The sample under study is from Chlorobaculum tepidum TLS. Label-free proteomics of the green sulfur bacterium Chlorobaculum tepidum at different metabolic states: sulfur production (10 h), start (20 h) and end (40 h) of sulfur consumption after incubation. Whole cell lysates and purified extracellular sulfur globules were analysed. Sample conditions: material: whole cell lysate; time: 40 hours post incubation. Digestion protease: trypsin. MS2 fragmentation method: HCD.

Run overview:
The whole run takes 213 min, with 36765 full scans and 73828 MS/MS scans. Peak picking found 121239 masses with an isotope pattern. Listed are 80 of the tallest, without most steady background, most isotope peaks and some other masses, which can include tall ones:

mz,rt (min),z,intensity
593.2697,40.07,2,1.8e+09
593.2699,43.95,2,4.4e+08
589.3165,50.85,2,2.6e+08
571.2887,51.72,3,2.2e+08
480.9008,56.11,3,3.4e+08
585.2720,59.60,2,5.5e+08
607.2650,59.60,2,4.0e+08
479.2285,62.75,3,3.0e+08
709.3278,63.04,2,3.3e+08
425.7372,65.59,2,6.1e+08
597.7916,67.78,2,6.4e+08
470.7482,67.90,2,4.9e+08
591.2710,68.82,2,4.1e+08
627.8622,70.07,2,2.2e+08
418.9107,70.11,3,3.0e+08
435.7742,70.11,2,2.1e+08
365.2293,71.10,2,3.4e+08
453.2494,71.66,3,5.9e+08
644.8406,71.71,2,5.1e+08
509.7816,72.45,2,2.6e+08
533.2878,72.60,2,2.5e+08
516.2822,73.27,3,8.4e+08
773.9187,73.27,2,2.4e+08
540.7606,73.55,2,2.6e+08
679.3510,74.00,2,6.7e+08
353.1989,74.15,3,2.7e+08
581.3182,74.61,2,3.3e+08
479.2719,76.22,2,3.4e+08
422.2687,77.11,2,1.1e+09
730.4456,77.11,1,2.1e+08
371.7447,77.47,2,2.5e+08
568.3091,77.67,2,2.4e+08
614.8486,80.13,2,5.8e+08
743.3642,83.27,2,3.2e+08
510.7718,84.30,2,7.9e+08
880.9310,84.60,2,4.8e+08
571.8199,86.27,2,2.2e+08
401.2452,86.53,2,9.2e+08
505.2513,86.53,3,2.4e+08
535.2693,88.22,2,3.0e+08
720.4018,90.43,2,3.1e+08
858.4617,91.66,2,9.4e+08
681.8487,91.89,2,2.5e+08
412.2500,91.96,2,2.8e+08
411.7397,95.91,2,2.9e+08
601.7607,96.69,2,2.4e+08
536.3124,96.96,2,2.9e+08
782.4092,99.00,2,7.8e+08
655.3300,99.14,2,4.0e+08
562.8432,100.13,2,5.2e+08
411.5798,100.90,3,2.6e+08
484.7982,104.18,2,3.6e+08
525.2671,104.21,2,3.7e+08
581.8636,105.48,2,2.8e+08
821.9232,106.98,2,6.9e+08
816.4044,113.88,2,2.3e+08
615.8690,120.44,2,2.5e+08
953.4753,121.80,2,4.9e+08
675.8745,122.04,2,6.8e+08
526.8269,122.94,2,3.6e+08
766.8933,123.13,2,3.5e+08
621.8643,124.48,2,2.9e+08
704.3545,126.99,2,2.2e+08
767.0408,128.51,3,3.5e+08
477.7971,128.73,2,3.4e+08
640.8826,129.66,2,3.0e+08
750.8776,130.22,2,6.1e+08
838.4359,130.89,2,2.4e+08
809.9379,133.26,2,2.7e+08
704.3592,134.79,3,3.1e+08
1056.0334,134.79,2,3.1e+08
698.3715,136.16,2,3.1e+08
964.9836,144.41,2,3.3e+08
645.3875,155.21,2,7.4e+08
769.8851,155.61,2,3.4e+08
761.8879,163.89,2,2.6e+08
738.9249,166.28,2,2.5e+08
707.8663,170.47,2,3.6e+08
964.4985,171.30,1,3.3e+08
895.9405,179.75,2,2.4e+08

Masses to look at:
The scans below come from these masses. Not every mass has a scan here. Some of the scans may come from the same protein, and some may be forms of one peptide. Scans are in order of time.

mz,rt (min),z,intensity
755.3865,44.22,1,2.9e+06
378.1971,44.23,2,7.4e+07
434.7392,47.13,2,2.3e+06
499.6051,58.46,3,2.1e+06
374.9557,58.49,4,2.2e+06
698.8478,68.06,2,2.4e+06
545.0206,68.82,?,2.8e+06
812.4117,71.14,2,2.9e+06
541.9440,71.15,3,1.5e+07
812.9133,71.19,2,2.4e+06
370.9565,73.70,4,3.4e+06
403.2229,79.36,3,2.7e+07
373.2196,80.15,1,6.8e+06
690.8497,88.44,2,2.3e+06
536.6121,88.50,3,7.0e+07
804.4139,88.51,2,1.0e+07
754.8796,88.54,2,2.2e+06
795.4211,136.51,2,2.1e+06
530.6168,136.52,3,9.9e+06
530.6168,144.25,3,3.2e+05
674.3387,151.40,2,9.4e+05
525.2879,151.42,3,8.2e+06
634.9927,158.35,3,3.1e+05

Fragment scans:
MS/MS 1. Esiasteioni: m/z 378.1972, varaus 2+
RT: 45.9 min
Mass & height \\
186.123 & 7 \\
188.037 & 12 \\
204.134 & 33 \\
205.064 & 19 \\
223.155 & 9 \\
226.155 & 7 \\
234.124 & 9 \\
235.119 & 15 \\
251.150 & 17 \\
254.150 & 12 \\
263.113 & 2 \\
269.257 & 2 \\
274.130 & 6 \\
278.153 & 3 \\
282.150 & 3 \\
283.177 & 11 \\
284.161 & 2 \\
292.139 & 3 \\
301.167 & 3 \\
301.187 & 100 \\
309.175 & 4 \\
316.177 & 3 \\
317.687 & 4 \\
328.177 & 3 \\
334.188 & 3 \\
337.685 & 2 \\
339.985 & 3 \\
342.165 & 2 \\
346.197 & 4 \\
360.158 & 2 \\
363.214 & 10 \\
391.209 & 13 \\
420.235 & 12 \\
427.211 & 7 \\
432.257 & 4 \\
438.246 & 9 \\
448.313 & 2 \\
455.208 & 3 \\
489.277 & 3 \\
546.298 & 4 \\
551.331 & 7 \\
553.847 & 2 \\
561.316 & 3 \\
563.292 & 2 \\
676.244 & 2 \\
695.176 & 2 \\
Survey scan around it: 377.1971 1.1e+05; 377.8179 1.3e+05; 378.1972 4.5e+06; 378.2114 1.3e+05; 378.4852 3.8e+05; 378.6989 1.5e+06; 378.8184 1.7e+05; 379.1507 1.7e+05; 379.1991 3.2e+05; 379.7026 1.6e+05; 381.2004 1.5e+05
Assignment: GM[Oxidation]LHPGK
Estimated probability: 0.98
Protein: Peroxiredoxin (CT1747, Q8KBN8)
Identified fragments: 186.123 [y2-H2O]; 204.134 [y2]; 205.064 [b2]; 223.155 [internal LH-CO]; 235.119 [internal HP]; 251.150 [internal LH]; 254.150 [b3-CH4SO]; 283.177 [y3-H2O]; 284.161 [y3-NH3]; 292.139 [internal HPG]; 301.187 [y3]; 346.197 [p-CH4SO^2]; 391.209 [b4-CH4SO]; 420.235 [y4-H2O]; 427.211 [a4]; 438.246 [y4]; 455.208 [b4]; 551.331 [y5]

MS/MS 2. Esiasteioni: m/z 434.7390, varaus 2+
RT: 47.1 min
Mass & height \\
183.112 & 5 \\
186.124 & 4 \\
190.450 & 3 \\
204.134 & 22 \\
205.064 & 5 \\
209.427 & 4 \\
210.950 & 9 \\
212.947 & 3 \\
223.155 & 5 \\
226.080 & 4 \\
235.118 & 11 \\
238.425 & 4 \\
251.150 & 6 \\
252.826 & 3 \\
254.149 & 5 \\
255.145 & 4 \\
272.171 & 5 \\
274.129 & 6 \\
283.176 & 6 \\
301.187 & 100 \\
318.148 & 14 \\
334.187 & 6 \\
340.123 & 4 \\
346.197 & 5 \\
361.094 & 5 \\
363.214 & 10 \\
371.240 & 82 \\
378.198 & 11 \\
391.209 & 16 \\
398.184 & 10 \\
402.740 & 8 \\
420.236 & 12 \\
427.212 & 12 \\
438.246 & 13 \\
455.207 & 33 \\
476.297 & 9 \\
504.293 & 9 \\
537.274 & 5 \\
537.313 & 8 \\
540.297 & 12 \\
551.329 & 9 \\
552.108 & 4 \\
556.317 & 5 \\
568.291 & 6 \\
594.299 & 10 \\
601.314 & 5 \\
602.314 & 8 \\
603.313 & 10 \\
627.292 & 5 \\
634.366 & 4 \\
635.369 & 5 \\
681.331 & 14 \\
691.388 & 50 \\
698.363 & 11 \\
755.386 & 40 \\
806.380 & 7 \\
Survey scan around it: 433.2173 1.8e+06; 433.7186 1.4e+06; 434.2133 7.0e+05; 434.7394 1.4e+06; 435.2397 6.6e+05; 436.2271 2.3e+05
Relative to scan 1, this peptide measures about 113.08 Da heavier. Shared peaks include that scan's y2, y3, y4 and y5. Shifted by that mass: scan 1's b2 to 318.148 (b3 here), b4 to 568.291 (b5 here).
Assignment: LGM[Oxidation]LHPGK
Estimated probability: 0.99
Protein: Peroxiredoxin (CT1747, Q8KBN8)
Identified fragments: 186.124 [y2-H2O]; 204.134 [y2]; 254.149 [b3-CH4SO]; 283.176 [y3-H2O]; 301.187 [y3]; 318.148 [b3]; 346.197 [y7-CH4SO^2]; 378.198 [y7^2]; 398.184 [internal M[Oxidation]LH]; 402.740 [p-CH4SO^2]; 420.236 [y4-H2O]; 438.246 [y4]; 455.207 [internal GM[Oxidation]LH]; 504.293 [b5-CH4SO]; 540.297 [a5]; 551.329 [y5]; 568.291 [b5]; 634.366 [y6-CH4SO]; 691.388 [y7-CH4SO]; 698.363 [y6]; 755.386 [y7]

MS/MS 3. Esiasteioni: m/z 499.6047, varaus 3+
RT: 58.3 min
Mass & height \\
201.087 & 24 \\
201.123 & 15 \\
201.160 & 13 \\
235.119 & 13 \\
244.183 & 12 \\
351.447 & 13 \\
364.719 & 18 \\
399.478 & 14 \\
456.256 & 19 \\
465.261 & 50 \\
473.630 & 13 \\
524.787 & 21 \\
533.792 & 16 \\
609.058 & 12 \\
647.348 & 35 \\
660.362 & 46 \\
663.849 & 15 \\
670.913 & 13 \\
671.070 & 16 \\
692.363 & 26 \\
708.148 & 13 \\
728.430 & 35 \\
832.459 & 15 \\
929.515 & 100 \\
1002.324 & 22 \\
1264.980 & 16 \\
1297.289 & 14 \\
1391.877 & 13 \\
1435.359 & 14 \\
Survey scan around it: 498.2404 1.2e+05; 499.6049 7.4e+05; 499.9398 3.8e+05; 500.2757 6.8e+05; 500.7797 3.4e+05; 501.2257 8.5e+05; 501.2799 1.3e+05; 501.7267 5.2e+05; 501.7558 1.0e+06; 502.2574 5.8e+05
Relative to scan 2, this peptide measures about 628.33 Da heavier. Moved by the same mass, divided by the ion's charge: that scan's y2 to 832.459 (y8 here), y3 to 929.515 (y9 here), y7^2 to 692.363 (y13^2 here).
Assignment: LGM[Oxidation]LHPGKGTNTVR
Estimated probability: 0.90
Protein: Peroxiredoxin (CT1747, Q8KBN8)
Identified fragments: 201.123 [internal TV]; 235.119 [internal HP]; 456.256 [y9-H2O^2]; 465.261 [y9^2]; 524.787 [y10-H2O^2]; 533.792 [y10^2]; 647.348 [y6]; 660.362 [y13-CH4SO^2]; 663.849 [y12^2]; 692.363 [y13^2]; 832.459 [y8]; 929.515 [y9]

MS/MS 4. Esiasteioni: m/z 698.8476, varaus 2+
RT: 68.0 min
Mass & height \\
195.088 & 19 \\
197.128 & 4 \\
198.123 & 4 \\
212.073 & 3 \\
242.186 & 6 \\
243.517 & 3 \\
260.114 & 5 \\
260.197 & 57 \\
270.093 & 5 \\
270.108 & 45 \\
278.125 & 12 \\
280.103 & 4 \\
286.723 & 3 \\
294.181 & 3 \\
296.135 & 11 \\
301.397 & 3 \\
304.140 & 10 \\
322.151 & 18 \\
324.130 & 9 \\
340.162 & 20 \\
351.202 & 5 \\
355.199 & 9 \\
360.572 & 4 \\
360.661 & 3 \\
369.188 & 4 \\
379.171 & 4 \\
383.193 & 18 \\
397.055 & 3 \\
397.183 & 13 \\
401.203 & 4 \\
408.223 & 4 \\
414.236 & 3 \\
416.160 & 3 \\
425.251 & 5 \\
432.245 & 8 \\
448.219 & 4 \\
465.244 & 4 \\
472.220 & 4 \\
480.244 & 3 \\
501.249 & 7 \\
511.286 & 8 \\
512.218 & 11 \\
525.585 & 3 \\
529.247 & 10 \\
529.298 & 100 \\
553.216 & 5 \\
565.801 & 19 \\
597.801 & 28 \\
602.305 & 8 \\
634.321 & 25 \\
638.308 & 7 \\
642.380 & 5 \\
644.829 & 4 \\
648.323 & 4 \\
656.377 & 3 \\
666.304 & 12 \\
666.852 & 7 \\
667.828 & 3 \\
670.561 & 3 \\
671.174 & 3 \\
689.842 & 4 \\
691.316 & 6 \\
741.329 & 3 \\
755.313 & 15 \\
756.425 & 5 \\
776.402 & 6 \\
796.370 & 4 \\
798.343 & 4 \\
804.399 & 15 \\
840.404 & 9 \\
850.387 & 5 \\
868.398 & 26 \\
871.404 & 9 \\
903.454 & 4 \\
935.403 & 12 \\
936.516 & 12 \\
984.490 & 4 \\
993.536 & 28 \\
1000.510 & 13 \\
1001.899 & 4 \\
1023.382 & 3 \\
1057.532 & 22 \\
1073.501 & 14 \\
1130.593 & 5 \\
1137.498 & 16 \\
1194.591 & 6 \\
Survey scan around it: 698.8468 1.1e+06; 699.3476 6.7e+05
Assignment: TTHGPM[Oxidation]NIPGDLK
Estimated probability: 0.99
Protein: Peroxiredoxin (CT1747, Q8KBN8)
Identified fragments: 195.088 [internal HG]; 242.186 [y2-H2O]; 260.197 [y2]; 270.108 [internal PGD]; 278.125 [internal THG-H2O]; 296.135 [internal THG]; 322.151 [b3-H2O]; 340.162 [b3]; 369.188 [a4]; 379.171 [b4-H2O]; 383.193 [internal IPGD]; 397.183 [b4]; 414.236 [y4-H2O]; 416.160 [internal GPM[Oxidation]N]; 432.245 [y4]; 472.220 [internal PM[Oxidation]NI]; 511.286 [y5-H2O]; 529.298 [y5]; 565.801 [y11-CH4SO^2]; 597.801 [y11^2]; 642.380 [y6]; 648.323 [y12^2]; 666.852 [p-CH4SO^2]; 689.842 [p-H2O^2]; 691.316 [b7-CH4SO]; 755.313 [b7]; 756.425 [y7]; 804.399 [b8-CH4SO]; 840.404 [a8]; 850.387 [b8-H2O]; 868.398 [b8]; 903.454 [y8]; 936.516 [y9-CH4SO]; 993.536 [y10-CH4SO]; 1000.510 [y9]; 1057.532 [y10]; 1073.501 [b11-CH4SO]; 1130.593 [y11-CH4SO]; 1137.498 [b11]; 1194.591 [y11]

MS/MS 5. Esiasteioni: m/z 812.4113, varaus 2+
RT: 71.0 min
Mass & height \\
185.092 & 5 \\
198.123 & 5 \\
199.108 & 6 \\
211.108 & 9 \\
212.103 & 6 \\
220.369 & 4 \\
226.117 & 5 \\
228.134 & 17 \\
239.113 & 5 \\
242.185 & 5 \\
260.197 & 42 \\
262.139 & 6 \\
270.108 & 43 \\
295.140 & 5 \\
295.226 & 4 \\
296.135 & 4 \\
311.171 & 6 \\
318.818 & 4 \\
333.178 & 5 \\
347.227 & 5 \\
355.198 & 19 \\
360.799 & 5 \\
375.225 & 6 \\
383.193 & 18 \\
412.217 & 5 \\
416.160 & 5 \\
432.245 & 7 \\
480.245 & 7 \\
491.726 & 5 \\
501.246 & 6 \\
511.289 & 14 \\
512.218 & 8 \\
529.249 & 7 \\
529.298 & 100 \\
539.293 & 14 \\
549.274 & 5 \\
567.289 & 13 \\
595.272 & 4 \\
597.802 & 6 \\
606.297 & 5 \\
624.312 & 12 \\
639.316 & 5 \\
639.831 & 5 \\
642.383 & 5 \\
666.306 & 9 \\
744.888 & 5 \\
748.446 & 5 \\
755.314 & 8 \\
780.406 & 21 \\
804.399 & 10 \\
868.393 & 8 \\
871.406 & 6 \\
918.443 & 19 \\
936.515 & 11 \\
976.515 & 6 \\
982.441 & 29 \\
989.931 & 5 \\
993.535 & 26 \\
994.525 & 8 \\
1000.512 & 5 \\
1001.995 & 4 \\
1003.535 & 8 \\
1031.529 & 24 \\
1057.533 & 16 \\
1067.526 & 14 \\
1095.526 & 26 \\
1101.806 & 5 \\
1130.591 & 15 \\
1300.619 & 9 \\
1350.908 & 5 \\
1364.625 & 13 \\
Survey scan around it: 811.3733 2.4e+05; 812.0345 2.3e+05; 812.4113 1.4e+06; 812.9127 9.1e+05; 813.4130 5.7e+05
Compared with scan 4, the neutral mass is about 227.13 Da heavier. The peaks in common include that scan's y2, y4, y5, y6, y9, y10 and y11^2. Shifted by that mass: that scan's b3 to 567.289 (b5 here), b4 to 624.312 (b6 here), b7 to 982.441 (b9 here), b8 to 1095.526 (b10 here), b11 to 1364.625 (b13 here).
Assignment: VQTTHGPM[Oxidation]NIPGDLK
Estimated probability: 0.99
Protein: Peroxiredoxin (CT1747, Q8KBN8)
Identified fragments: 211.108 [b2-NH3]; 228.134 [b2]; 239.113 [internal TH]; 242.185 [y2-H2O]; 260.197 [y2]; 270.108 [internal PGD]; 296.135 [internal THG]; 311.171 [b3-H2O]; 375.225 [y3]; 383.193 [internal IPGD]; 412.217 [b4-H2O]; 416.160 [internal GPM[Oxidation]N]; 432.245 [y4]; 491.726 [b9^2]; 511.289 [y5-H2O]; 529.298 [y5]; 539.293 [a5]; 549.274 [b5-H2O]; 567.289 [b5]; 597.802 [y11^2]; 606.297 [b6-H2O]; 624.312 [b6]; 639.316 [y12-H2O^2]; 642.383 [y6]; 804.399 [b8-CH4SO]; 868.393 [b8]; 918.443 [b9-CH4SO]; 936.515 [y9-CH4SO]; 982.441 [b9]; 993.535 [y10-CH4SO]; 1000.512 [y9]; 1031.529 [b10-CH4SO]; 1057.533 [y10]; 1067.526 [a10]; 1095.526 [b10]; 1130.591 [y11-CH4SO]; 1364.625 [b13]

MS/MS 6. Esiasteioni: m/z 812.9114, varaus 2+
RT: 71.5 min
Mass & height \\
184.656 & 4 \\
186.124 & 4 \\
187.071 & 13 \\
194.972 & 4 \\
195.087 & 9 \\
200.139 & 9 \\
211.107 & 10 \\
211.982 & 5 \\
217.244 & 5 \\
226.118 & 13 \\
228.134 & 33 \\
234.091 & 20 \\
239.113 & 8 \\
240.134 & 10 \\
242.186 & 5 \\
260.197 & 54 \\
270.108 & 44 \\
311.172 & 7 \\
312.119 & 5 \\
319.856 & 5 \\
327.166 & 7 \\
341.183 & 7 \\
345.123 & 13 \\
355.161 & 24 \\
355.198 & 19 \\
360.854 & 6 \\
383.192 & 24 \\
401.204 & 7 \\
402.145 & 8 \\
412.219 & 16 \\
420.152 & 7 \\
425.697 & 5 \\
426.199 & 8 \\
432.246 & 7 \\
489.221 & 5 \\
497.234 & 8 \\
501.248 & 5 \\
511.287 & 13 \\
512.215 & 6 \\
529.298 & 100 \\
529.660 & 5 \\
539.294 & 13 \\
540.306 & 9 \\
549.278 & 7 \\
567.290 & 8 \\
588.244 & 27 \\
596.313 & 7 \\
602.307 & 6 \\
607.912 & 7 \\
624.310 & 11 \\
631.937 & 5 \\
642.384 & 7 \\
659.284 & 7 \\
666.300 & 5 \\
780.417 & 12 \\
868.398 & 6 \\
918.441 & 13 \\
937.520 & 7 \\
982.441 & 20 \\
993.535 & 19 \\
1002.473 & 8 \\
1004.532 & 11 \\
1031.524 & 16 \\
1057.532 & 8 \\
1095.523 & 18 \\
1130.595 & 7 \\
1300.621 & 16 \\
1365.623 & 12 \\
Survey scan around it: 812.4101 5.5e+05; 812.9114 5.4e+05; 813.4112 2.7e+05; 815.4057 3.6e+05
Assignment: VQTTHGPM[Oxidation]NIPGDLK selected as M+1
Estimated probability: 0.95
Protein: Peroxiredoxin (CT1747, Q8KBN8)
Identified fragments: 200.139 [a2]; 211.107 [b2-NH3]; 228.134 [b2]; 242.186 [y2-H2O]; 260.197 [y2]; 270.108 [internal PGD]; 311.172 [b3-H2O]; 383.192 [internal IPGD]; 412.219 [b4-H2O]; 425.697 [b8-H2O^2]; 426.199 [b8-H2O^2 isotope]; 432.246 [y4]; 511.287 [y5-H2O]; 529.298 [y5]; 539.294 [a5]; 549.278 [b5-H2O]; 567.290 [b5]; 596.313 [a6]; 624.310 [b6]; 642.384 [y6]; 780.417 [p-CH4SO^2]; 868.398 [b8]; 918.441 [b9-CH4SO]; 982.441 [b9]; 993.535 [y10-CH4SO]; 1031.524 [b10-CH4SO]; 1057.532 [y10]; 1095.523 [b10]; 1130.595 [y11-CH4SO]; 1300.621 [b13-CH4SO]

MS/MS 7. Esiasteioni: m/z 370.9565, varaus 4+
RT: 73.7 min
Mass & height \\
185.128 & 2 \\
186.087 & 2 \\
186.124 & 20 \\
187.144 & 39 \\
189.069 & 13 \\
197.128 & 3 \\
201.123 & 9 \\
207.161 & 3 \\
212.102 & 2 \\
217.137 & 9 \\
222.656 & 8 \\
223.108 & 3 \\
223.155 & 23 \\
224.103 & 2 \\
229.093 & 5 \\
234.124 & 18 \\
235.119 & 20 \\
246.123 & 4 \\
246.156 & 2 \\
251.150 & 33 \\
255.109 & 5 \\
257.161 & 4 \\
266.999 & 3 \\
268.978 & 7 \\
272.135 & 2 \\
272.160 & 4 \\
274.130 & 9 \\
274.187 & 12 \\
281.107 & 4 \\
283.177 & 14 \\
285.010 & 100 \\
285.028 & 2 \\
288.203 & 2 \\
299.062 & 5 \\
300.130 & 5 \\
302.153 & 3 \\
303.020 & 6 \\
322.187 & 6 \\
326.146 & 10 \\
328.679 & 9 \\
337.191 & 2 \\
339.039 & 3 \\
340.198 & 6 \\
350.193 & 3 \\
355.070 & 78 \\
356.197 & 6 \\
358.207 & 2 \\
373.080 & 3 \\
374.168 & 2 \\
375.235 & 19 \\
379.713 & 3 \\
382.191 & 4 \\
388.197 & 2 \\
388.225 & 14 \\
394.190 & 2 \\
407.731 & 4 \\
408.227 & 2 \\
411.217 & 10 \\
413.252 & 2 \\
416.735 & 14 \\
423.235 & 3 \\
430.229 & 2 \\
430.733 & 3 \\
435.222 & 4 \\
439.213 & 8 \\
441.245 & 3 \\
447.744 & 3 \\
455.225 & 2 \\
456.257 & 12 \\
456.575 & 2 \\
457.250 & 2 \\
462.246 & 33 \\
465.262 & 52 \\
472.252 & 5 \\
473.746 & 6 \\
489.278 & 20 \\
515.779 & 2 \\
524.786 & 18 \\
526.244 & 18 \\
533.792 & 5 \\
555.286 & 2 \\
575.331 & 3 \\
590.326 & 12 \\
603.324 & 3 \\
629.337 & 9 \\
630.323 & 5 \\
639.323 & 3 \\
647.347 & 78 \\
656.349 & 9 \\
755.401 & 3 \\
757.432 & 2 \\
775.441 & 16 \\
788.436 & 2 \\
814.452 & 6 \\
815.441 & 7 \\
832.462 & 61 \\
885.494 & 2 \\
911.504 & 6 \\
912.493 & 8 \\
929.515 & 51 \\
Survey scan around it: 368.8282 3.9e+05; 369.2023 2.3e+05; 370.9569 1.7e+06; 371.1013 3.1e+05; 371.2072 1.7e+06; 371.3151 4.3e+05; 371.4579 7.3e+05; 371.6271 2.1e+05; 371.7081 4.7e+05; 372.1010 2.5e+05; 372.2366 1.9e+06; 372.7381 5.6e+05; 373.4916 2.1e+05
Against scan 3, this peptide measures about 16.00 Da lighter. Recurring here: that scan's y6, y8, y9, y9^2 and y10^2.
Assignment: LGMLHPGKGTNTVR
Estimated probability: 0.99
Protein: Peroxiredoxin (CT1747, Q8KBN8)
Identified fragments: 186.124 [internal GK]; 189.069 [internal GM]; 201.123 [internal TV]; 223.155 [internal LH-CO]; 235.119 [internal HP]; 251.150 [internal LH]; 257.161 [y2-NH3]; 274.187 [y2]; 283.177 [internal PGK]; 302.153 [b3]; 340.198 [internal PGKG]; 356.197 [y10^3]; 358.207 [y3-NH3]; 374.168 [internal GTNT]; 375.235 [y3]; 379.713 [y7-NH3^2]; 382.191 [internal MLH]; 388.225 [y7^2]; 407.731 [y8-H2O^2]; 416.735 [y8^2]; 439.213 [internal GMLH]; 441.245 [internal PGKGT]; 456.257 [y9-H2O^2]; 456.575 [y13^3]; 465.262 [y9^2]; 472.252 [y4-NH3]; 489.278 [y4]; 524.786 [y10-H2O^2]; 533.792 [y10^2]; 555.286 [internal PGKGTN]; 590.326 [y5]; 629.337 [y6-H2O]; 630.323 [y6-NH3]; 647.347 [y6]; 757.432 [y7-H2O]; 775.441 [y7]; 814.452 [y8-H2O]; 815.441 [y8-NH3]; 832.462 [y8]; 911.504 [y9-H2O]; 912.493 [y9-NH3]; 929.515 [y9]

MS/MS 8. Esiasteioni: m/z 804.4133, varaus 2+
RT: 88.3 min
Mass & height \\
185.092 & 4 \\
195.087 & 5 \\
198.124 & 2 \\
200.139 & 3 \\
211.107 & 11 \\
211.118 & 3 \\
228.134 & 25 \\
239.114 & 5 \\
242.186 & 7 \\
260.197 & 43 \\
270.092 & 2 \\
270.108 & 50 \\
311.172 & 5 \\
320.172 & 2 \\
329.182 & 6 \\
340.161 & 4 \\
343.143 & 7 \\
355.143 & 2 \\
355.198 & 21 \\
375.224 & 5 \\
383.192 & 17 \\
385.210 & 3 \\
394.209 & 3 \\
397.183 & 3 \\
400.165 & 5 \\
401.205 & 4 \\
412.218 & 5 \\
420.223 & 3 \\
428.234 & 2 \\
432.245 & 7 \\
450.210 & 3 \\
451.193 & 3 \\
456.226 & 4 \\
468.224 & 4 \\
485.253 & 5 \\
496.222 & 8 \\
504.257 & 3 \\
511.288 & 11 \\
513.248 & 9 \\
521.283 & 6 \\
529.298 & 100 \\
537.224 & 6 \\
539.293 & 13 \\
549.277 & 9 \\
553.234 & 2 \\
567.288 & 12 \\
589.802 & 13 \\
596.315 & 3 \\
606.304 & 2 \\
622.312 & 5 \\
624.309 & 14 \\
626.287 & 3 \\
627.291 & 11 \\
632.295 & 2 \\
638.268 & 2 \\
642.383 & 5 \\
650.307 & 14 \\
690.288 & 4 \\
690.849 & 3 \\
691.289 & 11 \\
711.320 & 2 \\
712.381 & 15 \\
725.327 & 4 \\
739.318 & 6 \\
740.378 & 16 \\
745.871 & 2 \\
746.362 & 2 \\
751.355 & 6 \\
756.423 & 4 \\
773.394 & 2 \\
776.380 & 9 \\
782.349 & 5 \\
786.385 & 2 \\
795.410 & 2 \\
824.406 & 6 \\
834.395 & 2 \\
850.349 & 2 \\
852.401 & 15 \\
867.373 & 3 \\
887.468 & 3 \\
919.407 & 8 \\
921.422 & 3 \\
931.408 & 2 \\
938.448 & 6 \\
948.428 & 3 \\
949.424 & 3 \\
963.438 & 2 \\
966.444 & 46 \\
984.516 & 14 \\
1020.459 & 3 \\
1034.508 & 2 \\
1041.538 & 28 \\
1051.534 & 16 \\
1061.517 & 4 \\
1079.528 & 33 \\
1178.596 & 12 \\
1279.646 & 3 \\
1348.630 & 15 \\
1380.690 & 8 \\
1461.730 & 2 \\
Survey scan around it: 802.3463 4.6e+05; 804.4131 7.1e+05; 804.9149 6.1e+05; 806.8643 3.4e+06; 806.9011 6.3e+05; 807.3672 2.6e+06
Compared with scan 5, the neutral mass is about 16.00 Da lighter. Recurring here: scan 5's b2, b5, b6, y2, y3, y4, y5 and y6. Moved by the same mass: scan 5's b8 to 852.401, b9 to 966.444, b10 to 1079.528, b13 to 1348.630, y9 to 984.516.
Assignment: VQTTHGPMNIPGDLK
Estimated probability: 0.99
Protein: Peroxiredoxin (CT1747, Q8KBN8)
Identified fragments: 195.087 [internal HG]; 200.139 [a2]; 211.107 [b2-NH3]; 211.118 [internal TH-CO]; 228.134 [b2]; 239.114 [internal TH]; 242.186 [y2-H2O]; 260.197 [y2]; 270.108 [internal PGD]; 311.172 [b3-H2O]; 329.182 [b3]; 340.161 [internal TTH]; 343.143 [internal PMN]; 375.224 [y3]; 383.192 [internal IPGD]; 397.183 [internal TTHG]; 400.165 [internal GPMN]; 412.218 [b4-H2O]; 432.245 [y4]; 456.226 [internal PMNI]; 511.288 [y5-H2O]; 529.298 [y5]; 539.293 [a5]; 549.277 [b5-H2O]; 567.288 [b5]; 589.802 [y11^2]; 596.315 [a6]; 606.304 [b6-H2O]; 624.309 [b6]; 642.383 [y6]; 690.849 [y13^2]; 745.871 [y14-H2O^2]; 746.362 [y14-NH3^2]; 756.423 [y7]; 795.410 [p-H2O^2]; 824.406 [a8]; 834.395 [b8-H2O]; 852.401 [b8]; 887.468 [y8]; 938.448 [a9]; 948.428 [b9-H2O]; 949.424 [b9-NH3]; 966.444 [b9]; 984.516 [y9]; 1041.538 [y10]; 1051.534 [a10]; 1061.517 [b10-H2O]; 1079.528 [b10]; 1178.596 [y11]; 1279.646 [y12]; 1348.630 [b13]; 1380.690 [y13]

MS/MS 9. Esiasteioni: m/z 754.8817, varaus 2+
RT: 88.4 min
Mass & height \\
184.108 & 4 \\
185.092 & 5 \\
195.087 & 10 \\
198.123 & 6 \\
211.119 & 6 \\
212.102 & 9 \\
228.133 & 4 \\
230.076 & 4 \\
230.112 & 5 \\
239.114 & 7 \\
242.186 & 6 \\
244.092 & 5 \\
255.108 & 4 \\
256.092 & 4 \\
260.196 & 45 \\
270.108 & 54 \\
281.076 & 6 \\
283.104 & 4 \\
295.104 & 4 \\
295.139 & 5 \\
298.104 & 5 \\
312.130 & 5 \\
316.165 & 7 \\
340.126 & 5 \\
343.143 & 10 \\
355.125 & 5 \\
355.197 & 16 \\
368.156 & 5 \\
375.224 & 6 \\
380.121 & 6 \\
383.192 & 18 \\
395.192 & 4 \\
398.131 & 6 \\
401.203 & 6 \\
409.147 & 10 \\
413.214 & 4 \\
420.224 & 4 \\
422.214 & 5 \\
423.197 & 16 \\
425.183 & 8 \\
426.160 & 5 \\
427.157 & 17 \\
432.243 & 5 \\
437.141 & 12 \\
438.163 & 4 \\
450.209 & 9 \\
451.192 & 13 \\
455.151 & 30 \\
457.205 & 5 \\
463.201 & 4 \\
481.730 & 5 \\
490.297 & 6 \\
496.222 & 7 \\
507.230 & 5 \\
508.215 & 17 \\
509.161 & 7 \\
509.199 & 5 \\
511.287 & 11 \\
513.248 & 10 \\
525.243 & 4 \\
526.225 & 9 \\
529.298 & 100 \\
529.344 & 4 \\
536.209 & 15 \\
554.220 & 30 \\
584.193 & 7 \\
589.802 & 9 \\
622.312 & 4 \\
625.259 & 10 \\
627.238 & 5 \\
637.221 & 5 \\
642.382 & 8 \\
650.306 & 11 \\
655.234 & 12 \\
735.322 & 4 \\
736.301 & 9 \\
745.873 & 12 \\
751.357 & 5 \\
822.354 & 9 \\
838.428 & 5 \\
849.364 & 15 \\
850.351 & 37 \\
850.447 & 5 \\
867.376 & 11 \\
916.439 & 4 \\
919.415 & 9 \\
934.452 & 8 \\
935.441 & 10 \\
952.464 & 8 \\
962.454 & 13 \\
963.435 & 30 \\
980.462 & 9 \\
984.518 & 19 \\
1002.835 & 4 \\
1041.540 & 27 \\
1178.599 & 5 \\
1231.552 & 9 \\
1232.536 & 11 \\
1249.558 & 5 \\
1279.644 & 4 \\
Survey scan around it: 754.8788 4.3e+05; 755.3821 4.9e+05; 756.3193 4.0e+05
Relative to scan 8, this peptide measures about 99.06 Da lighter. The two peak together, so the shorter may have broken off the longer in the ion source. The peaks in common include scan 8's y4, y5, y6, y9, y10, y11, y11^2 and y12. Moved by the same mass: scan 8's b3 to 230.112 (b2 here), b6 to 525.243 (b5 here), b9 to 867.376 (b8 here), b10 to 980.462 (b9 here), b13 to 1249.558 (b12 here).
Assignment: QTTHGPMNIPGDLK
Estimated probability: 0.99
Protein: Peroxiredoxin (CT1747, Q8KBN8)
Identified fragments: 195.087 [internal HG]; 211.119 [internal TH-CO]; 212.102 [b2-H2O]; 228.133 [internal NI]; 230.112 [b2]; 239.114 [internal TH]; 242.186 [y2-H2O]; 260.196 [y2]; 270.108 [internal PGD]; 343.143 [internal PMN]; 375.224 [y3]; 383.192 [internal IPGD]; 425.183 [b8-H2O^2]; 432.243 [y4]; 450.209 [b4-H2O]; 451.192 [b4-NH3]; 481.730 [b9-H2O^2]; 507.230 [b5-H2O]; 508.215 [b5-NH3]; 511.287 [y5-H2O]; 525.243 [b5]; 529.298 [y5]; 589.802 [y11^2]; 642.382 [y6]; 735.322 [b7-H2O]; 736.301 [b7-NH3]; 745.873 [p-H2O^2]; 849.364 [b8-H2O]; 850.351 [b8-NH3]; 867.376 [b8]; 952.464 [a9]; 962.454 [b9-H2O]; 963.435 [b9-NH3]; 980.462 [b9]; 984.518 [y9]; 1041.540 [y10]; 1178.599 [y11]; 1231.552 [b12-H2O]; 1232.536 [b12-NH3]; 1249.558 [b12]; 1279.644 [y12]

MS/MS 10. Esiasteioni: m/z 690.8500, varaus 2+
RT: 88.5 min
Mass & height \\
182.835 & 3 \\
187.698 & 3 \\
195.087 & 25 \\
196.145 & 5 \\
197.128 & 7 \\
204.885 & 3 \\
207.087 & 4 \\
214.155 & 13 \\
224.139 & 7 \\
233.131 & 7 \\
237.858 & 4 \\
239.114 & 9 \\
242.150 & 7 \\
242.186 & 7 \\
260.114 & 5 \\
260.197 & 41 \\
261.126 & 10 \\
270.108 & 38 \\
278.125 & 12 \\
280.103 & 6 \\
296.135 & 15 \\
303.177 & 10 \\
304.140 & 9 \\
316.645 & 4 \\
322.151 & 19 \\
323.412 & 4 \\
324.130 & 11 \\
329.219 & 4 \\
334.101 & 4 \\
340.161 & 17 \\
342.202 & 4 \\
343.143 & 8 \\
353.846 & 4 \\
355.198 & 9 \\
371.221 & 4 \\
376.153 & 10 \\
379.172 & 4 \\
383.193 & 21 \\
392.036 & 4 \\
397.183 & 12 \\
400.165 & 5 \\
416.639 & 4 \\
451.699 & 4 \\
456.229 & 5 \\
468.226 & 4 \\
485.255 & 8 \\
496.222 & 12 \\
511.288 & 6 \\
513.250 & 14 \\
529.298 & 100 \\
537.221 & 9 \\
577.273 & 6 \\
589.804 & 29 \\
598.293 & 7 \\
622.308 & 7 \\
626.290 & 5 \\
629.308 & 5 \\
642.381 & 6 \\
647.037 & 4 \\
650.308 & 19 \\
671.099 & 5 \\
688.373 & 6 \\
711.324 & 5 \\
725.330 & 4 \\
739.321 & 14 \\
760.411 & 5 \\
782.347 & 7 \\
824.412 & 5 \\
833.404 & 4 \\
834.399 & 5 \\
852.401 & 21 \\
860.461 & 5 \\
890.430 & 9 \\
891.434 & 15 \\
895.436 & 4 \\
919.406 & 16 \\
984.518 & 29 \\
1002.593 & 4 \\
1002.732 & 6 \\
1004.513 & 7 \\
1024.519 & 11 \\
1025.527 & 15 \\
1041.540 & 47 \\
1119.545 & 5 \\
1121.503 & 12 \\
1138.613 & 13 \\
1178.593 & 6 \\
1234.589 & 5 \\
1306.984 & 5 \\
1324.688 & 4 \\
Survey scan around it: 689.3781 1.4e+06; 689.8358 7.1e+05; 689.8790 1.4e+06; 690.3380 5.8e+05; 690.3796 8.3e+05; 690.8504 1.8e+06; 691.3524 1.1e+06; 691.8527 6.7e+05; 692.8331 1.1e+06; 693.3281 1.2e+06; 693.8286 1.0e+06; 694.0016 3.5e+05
Compared with scan 4, this peptide measures about 16.00 Da lighter. The peaks in common include scan 4's b3, b4, y2, y5 and y6. Shifted by that mass: that scan's b7 to 739.321, b8 to 852.401, b11 to 1121.503, y9 to 984.518, y10 to 1041.540.
Assignment: TTHGPMNIPGDLK
Estimated probability: 0.99
Protein: Peroxiredoxin (CT1747, Q8KBN8)
Identified fragments: 195.087 [internal HG]; 239.114 [internal TH]; 242.186 [y2-H2O]; 260.197 [y2]; 270.108 [internal PGD]; 278.125 [internal THG-H2O]; 296.135 [internal THG]; 304.140 [b6-H2O^2]; 322.151 [b3-H2O]; 340.161 [b3]; 343.143 [internal PMN]; 379.172 [b4-H2O]; 383.193 [internal IPGD]; 397.183 [b4]; 400.165 [internal GPMN]; 456.229 [internal PMNI]; 511.288 [y5-H2O]; 529.298 [y5]; 589.804 [y11^2]; 642.381 [y6]; 711.324 [a7]; 739.321 [b7]; 824.412 [a8]; 834.399 [b8-H2O]; 852.401 [b8]; 984.518 [y9]; 1024.519 [y10-NH3]; 1041.540 [y10]; 1121.503 [b11]; 1178.593 [y11]; 1234.589 [b12]

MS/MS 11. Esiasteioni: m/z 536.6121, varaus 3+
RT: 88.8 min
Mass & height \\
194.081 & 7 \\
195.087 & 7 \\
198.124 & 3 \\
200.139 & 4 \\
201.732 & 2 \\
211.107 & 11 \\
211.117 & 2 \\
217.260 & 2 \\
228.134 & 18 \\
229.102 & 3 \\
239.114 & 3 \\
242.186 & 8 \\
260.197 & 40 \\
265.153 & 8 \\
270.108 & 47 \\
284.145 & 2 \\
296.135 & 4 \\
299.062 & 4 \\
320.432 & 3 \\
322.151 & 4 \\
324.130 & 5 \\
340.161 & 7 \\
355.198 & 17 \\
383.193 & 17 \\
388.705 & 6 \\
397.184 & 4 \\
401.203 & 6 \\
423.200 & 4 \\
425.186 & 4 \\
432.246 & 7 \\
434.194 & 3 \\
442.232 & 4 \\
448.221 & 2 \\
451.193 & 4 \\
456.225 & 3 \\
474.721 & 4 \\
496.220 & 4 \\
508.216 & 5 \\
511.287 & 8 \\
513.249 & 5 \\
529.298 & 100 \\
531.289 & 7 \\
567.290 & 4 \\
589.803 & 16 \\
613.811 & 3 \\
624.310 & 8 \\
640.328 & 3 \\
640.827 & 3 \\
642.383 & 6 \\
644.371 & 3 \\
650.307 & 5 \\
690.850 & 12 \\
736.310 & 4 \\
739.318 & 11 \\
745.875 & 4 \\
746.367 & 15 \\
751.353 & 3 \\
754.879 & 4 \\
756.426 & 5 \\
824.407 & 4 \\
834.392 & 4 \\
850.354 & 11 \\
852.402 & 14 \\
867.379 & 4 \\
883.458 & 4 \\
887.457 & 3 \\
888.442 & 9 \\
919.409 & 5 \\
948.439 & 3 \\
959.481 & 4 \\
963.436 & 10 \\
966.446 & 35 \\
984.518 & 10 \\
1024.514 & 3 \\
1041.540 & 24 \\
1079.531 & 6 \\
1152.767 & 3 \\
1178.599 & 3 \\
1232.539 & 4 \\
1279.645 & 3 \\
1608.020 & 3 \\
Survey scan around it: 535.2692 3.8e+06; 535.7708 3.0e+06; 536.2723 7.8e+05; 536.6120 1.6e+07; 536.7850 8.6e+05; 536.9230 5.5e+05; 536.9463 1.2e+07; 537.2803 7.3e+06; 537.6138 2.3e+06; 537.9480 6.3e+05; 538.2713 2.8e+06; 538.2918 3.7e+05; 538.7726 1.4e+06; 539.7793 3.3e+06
The same neutral mass as scan 8, in a different charge state. Shared peaks include scan 8's y7, y8, y9, y10, y11, y11^2, y12 and y13^2.
Assignment: VQTTHGPMNIPGDLK
Estimated probability: 0.99
Protein: Peroxiredoxin (CT1747, Q8KBN8)
Identified fragments: 195.087 [internal HG]; 200.139 [a2]; 211.107 [b2-NH3]; 211.117 [internal TH-CO]; 228.134 [b2]; 229.102 [internal PM]; 239.114 [internal TH]; 242.186 [y2-H2O]; 260.197 [y2]; 265.153 [y5^2]; 270.108 [internal PGD]; 284.145 [b5^2]; 296.135 [internal THG]; 322.151 [internal TTH-H2O]; 340.161 [internal TTH]; 383.193 [internal IPGD]; 397.184 [internal TTHG]; 432.246 [y4]; 456.225 [internal PMNI]; 474.721 [b9-H2O^2]; 511.287 [y5-H2O]; 529.298 [y5]; 567.290 [b5]; 589.803 [y11^2]; 624.310 [b6]; 640.328 [y12^2]; 640.827 [y12^2 isotope]; 642.383 [y6]; 690.850 [y13^2]; 745.875 [y14-H2O^2]; 746.367 [y14-NH3^2]; 754.879 [y14^2]; 756.426 [y7]; 824.407 [a8]; 834.392 [b8-H2O]; 852.402 [b8]; 887.457 [y8]; 948.439 [b9-H2O]; 966.446 [b9]; 984.518 [y9]; 1024.514 [y10-NH3]; 1041.540 [y10]; 1079.531 [b10]; 1178.599 [y11]; 1279.645 [y12]

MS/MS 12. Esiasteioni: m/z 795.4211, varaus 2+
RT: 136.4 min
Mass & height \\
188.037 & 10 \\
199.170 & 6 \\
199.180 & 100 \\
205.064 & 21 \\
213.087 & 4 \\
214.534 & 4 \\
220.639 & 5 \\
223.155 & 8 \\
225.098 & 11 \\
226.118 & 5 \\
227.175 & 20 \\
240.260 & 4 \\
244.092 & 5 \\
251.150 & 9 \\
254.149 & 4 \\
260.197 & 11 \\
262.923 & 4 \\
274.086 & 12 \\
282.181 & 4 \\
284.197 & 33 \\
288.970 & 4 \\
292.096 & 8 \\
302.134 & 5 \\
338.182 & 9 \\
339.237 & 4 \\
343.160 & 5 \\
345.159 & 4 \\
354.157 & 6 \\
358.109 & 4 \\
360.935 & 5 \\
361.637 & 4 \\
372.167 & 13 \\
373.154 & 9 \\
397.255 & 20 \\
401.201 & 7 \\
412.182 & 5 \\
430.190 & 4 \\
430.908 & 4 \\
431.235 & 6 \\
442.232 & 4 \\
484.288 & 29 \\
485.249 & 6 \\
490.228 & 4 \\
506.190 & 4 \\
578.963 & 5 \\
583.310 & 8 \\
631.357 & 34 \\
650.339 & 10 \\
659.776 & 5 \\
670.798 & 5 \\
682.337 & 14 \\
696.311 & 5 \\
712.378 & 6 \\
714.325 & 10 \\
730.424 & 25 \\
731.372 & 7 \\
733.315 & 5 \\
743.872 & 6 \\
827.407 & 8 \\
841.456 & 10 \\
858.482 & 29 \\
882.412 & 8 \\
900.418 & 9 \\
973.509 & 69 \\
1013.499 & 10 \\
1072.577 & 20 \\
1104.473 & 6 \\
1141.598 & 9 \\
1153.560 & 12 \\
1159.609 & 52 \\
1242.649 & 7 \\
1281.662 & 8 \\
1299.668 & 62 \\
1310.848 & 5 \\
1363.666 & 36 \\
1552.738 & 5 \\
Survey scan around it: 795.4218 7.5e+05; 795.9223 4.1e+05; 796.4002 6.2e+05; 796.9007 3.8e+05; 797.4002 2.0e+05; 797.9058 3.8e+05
Assignment: LIGM[Oxidation]SVDQVFSHIK
Estimated probability: 0.99
Protein: Peroxiredoxin (CT1747, Q8KBN8)
Identified fragments: 199.180 [a2]; 205.064 [internal GM[Oxidation]]; 223.155 [internal HI-CO]; 225.098 [internal SH]; 227.175 [b2]; 244.092 [internal DQ]; 251.150 [internal HI]; 260.197 [y2]; 274.086 [internal GM[Oxidation]S-H2O]; 284.197 [b3]; 292.096 [internal GM[Oxidation]S]; 302.134 [internal SVD]; 338.182 [internal SHI]; 343.160 [internal VDQ]; 354.157 [internal FSH-H2O]; 372.167 [internal FSH]; 397.255 [y3]; 430.190 [internal SVDQ]; 431.235 [b4]; 442.232 [internal VDQV]; 484.288 [y4]; 485.249 [internal FSHI]; 490.228 [internal DQVF]; 631.357 [y5]; 650.339 [y12-CH4SO^2]; 682.337 [y12^2]; 730.424 [y6]; 841.456 [y7-NH3]; 858.482 [y7]; 973.509 [y8]; 1072.577 [y9]; 1141.598 [y10-H2O]; 1159.609 [y10]; 1242.649 [y11-CH4SO]; 1299.668 [y12-CH4SO]; 1363.666 [y12]

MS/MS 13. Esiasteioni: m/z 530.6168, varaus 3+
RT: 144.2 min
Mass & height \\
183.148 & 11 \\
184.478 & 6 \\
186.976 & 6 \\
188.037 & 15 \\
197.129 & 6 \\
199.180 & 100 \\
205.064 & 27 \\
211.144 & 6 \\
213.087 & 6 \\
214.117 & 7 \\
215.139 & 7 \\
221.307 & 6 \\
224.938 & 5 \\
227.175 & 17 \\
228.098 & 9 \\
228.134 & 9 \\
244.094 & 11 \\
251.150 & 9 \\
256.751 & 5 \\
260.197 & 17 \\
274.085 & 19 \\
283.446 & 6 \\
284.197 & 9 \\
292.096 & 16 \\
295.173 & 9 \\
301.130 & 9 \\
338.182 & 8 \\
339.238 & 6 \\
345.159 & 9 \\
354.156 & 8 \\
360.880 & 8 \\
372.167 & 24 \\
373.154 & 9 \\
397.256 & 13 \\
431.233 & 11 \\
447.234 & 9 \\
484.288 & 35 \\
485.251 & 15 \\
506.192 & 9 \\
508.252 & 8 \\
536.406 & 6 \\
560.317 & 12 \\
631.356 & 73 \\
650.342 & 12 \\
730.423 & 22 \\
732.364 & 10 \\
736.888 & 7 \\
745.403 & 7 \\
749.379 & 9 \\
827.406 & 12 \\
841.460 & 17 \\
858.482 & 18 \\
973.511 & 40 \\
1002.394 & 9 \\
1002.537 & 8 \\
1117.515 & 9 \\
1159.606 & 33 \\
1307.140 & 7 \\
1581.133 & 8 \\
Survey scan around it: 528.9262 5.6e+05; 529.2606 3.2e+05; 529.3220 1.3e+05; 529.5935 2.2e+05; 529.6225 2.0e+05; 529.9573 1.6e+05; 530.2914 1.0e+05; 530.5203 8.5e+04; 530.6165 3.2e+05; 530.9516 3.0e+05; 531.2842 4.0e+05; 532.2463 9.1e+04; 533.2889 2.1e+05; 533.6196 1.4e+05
Same neutral mass as scan 12, at another charge, but 8 min later. The peaks in common include that scan's y2, y3, y4, y5, y6, y7, y8 and y10.
Assignment: LIGM[Oxidation]SVDQVFSHIK
Estimated probability: 0.99
Protein: Peroxiredoxin (CT1747, Q8KBN8)
Identified fragments: 199.180 [a2]; 205.064 [internal GM[Oxidation]]; 227.175 [b2]; 228.134 [internal QV]; 244.094 [internal DQ]; 251.150 [internal HI]; 260.197 [y2]; 274.085 [internal GM[Oxidation]S-H2O]; 284.197 [b3]; 292.096 [internal GM[Oxidation]S]; 338.182 [internal SHI]; 354.156 [internal FSH-H2O]; 372.167 [internal FSH]; 397.256 [y3]; 431.233 [b4]; 484.288 [y4]; 485.251 [internal FSHI]; 631.356 [y5]; 730.423 [y6]; 732.364 [b7]; 841.460 [y7-NH3]; 858.482 [y7]; 973.511 [y8]; 1159.606 [y10]

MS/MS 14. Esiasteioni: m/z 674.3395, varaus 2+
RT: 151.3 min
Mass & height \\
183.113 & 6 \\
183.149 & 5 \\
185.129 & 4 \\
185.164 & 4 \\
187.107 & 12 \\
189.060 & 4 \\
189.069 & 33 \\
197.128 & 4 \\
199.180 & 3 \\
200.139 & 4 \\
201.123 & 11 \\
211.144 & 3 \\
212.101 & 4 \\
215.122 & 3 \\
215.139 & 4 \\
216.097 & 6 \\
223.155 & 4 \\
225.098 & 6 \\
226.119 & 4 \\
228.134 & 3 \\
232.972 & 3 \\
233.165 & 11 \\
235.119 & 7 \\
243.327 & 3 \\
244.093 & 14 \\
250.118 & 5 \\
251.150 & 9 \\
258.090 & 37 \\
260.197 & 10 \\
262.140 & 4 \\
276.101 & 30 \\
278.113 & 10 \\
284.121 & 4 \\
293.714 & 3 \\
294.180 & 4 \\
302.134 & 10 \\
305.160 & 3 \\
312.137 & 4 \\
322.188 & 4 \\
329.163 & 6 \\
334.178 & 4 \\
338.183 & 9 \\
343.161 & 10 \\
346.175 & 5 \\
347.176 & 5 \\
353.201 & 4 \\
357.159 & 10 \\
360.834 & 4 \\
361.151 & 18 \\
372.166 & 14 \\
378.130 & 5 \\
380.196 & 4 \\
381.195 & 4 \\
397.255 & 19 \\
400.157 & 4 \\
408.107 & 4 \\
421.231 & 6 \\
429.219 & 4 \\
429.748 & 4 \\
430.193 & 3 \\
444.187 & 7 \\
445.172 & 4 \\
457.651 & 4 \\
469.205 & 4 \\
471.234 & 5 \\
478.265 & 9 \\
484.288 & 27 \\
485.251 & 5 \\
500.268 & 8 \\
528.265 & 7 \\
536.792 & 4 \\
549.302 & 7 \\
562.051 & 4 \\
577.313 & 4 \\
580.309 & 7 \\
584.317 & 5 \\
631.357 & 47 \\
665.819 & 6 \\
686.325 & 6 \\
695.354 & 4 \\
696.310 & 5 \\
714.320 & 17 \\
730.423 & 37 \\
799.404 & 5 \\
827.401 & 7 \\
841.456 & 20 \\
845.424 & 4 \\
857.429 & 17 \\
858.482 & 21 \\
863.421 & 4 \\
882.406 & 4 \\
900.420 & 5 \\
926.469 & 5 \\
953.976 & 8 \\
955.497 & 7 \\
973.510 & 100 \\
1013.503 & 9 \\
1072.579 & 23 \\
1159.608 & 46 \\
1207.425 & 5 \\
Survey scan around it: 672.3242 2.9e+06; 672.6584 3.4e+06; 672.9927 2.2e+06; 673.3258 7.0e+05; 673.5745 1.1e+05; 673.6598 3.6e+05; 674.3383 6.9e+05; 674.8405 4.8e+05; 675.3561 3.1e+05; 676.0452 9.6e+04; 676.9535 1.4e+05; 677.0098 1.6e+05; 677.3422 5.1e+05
Against scan 12, the neutral mass is about 242.16 Da lighter. Shared peaks include scan 12's y3, y4, y5, y6, y7, y8, y9 and y10. Shifted by that mass: scan 12's b4 to 189.069 (b2 here).
Assignment: GMSVDQVFSHIK
Estimated probability: 0.99
Protein: Peroxiredoxin (CT1747, Q8KBN8)
Identified fragments: 187.107 [internal SV]; 189.069 [b2]; 200.139 [internal QV-CO]; 216.097 [internal DQ-CO]; 223.155 [internal HI-CO]; 225.098 [internal SH]; 228.134 [internal QV]; 244.093 [internal DQ]; 251.150 [internal HI]; 258.090 [b3-H2O]; 260.197 [y2]; 276.101 [b3]; 302.134 [internal SVD]; 334.178 [internal VFS]; 338.183 [internal SHI]; 343.161 [internal VDQ]; 357.159 [b4-H2O]; 372.166 [internal FSH]; 397.255 [y3]; 421.231 [y7-NH3^2]; 429.748 [y7^2]; 430.193 [internal SVDQ]; 471.234 [internal VFSH]; 484.288 [y4]; 485.251 [internal FSHI]; 536.792 [y9^2]; 580.309 [y10^2]; 631.357 [y5]; 665.819 [p-NH3^2]; 730.423 [y6]; 841.456 [y7-NH3]; 858.482 [y7]; 955.497 [y8-H2O]; 973.510 [y8]; 1072.579 [y9]; 1159.608 [y10]

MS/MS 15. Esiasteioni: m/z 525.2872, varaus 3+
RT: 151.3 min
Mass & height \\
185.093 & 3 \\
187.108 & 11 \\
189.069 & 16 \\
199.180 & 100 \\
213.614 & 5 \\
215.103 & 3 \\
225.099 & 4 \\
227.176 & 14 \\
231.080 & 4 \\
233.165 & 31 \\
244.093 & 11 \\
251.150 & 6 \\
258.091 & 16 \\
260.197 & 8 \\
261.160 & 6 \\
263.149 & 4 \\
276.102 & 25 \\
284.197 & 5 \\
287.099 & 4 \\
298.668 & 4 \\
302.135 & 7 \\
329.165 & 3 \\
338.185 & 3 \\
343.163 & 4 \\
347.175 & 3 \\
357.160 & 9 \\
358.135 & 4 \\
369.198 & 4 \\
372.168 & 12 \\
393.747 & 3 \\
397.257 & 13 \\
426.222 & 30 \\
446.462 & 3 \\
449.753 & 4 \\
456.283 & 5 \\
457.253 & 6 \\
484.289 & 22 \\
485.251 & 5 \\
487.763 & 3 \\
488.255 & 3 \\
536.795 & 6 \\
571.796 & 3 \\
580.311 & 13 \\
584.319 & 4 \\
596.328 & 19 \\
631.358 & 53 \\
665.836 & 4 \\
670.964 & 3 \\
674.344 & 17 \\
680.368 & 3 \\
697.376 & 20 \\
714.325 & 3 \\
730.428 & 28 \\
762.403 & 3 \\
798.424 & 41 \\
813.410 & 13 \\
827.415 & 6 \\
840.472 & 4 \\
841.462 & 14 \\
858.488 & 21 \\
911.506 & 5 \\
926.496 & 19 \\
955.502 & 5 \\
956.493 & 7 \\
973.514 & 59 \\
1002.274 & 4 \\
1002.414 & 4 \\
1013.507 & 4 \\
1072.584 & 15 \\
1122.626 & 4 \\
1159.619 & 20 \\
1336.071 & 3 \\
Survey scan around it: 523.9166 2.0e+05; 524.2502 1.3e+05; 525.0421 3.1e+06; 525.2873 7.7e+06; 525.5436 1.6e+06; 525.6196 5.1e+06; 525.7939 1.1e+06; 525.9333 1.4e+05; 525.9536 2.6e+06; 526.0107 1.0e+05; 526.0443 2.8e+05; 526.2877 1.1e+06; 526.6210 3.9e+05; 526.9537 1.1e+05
Compared with scan 12, the neutral mass is about 15.99 Da lighter. Recurring here: that scan's y3, y4, y5, y6, y7, y8, y9 and y10. Moved by the same mass, divided by the ion's charge: that scan's y12^2 to 674.344.
Assignment: LIGMSVDQVFSHIK
Estimated probability: 0.99
Protein: Peroxiredoxin (CT1747, Q8KBN8)
Identified fragments: 187.108 [internal SV]; 189.069 [internal GM]; 199.180 [a2]; 215.103 [internal VD]; 225.099 [internal SH]; 227.176 [b2]; 244.093 [internal DQ]; 251.150 [internal HI]; 258.091 [internal GMS-H2O]; 260.197 [y2]; 276.102 [internal GMS]; 284.197 [b3]; 302.135 [internal SVD]; 338.185 [internal SHI]; 343.163 [internal VDQ]; 372.168 [internal FSH]; 397.257 [y3]; 484.289 [y4]; 485.251 [internal FSHI]; 536.795 [y9^2]; 571.796 [y10-NH3^2]; 580.311 [y10^2]; 631.358 [y5]; 665.836 [y12-NH3^2]; 674.344 [y12^2]; 730.428 [y6]; 840.472 [y7-H2O]; 841.462 [y7-NH3]; 858.488 [y7]; 955.502 [y8-H2O]; 956.493 [y8-NH3]; 973.514 [y8]; 1072.584 [y9]; 1159.619 [y10]
Probable second peptide in the scan: LFGGGDALKVDLITTAVGHGR (4+, m/z 525.04): 261.160 [b2]; 369.198 [y3]; 426.222 [y4]; 596.328 [y6]; 697.376 [y7]; 798.424 [y8]; 911.506 [y9]

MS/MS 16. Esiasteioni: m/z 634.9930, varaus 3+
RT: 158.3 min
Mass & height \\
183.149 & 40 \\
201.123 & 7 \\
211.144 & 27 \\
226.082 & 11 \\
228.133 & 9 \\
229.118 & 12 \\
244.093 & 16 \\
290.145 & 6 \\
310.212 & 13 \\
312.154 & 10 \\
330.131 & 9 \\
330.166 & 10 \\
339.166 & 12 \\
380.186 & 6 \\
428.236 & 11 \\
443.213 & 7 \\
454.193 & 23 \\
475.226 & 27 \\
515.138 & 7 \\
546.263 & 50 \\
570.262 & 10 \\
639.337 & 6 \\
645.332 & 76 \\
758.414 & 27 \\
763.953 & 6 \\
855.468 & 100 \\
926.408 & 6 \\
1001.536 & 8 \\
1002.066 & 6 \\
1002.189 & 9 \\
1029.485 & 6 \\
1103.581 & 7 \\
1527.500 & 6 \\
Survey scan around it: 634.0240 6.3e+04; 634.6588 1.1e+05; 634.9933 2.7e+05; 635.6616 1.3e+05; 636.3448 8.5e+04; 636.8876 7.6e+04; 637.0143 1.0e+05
Assignment: ENLDVDITFPIVAANDR selected as M+1
Estimated probability: 0.99
Protein: Peroxiredoxin (CT1747, Q8KBN8)
Identified fragments: 183.149 [internal PI-CO]; 201.123 [internal LD-CO]; 211.144 [internal PI]; 226.082 [b2-H2O]; 228.133 [internal NL]; 229.118 [internal LD]; 244.093 [b2]; 290.145 [y2]; 310.212 [internal PIV]; 312.154 [internal DIT-H2O]; 330.131 [internal DVD]; 330.166 [internal DIT]; 339.166 [b3-H2O]; 428.236 [y8^2]; 443.213 [internal LDVD]; 454.193 [b4-H2O]; 475.226 [y4]; 546.263 [y5]; 645.332 [y6]; 758.414 [y7]; 855.468 [y8]; 1029.485 [b9-H2O]; 1103.581 [y10]

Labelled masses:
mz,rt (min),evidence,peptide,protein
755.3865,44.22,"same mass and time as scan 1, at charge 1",GM[Oxidation]LHPGK,CT1747
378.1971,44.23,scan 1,GM[Oxidation]LHPGK,CT1747
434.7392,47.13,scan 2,LGM[Oxidation]LHPGK,CT1747
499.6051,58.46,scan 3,LGM[Oxidation]LHPGKGTNTVR,CT1747
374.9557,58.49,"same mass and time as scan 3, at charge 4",LGM[Oxidation]LHPGKGTNTVR,CT1747
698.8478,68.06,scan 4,TTHGPM[Oxidation]NIPGDLK,CT1747
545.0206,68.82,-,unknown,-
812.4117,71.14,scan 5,VQTTHGPM[Oxidation]NIPGDLK,CT1747
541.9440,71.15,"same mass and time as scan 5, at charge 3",VQTTHGPM[Oxidation]NIPGDLK,CT1747
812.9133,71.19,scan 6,VQTTHGPM[Oxidation]NIPGDLK selected as M+1,CT1747
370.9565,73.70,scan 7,LGMLHPGKGTNTVR,CT1747
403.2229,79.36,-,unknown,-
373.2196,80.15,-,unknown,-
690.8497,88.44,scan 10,TTHGPMNIPGDLK,CT1747
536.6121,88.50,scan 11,VQTTHGPMNIPGDLK,CT1747
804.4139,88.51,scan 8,VQTTHGPMNIPGDLK,CT1747
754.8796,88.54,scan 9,QTTHGPMNIPGDLK,CT1747
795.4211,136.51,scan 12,LIGM[Oxidation]SVDQVFSHIK,CT1747
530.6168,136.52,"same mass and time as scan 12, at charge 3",LIGM[Oxidation]SVDQVFSHIK,CT1747
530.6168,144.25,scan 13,LIGM[Oxidation]SVDQVFSHIK,CT1747
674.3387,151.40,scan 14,GMSVDQVFSHIK,CT1747
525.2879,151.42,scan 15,LIGMSVDQVFSHIK,CT1747
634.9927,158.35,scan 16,ENLDVDITFPIVAANDR selected as M+1,CT1747

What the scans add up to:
- Scans 1, 2, 3, 4, 5, 6, 7, 8, 9, 10, 11, 12, 13, 14, 15 and 16: 9 peptides of Peroxiredoxin (CT1747, Q8KBN8). These scans cover residues 13-27, 65-78, 85-101 and 106-119 of its 211 residues.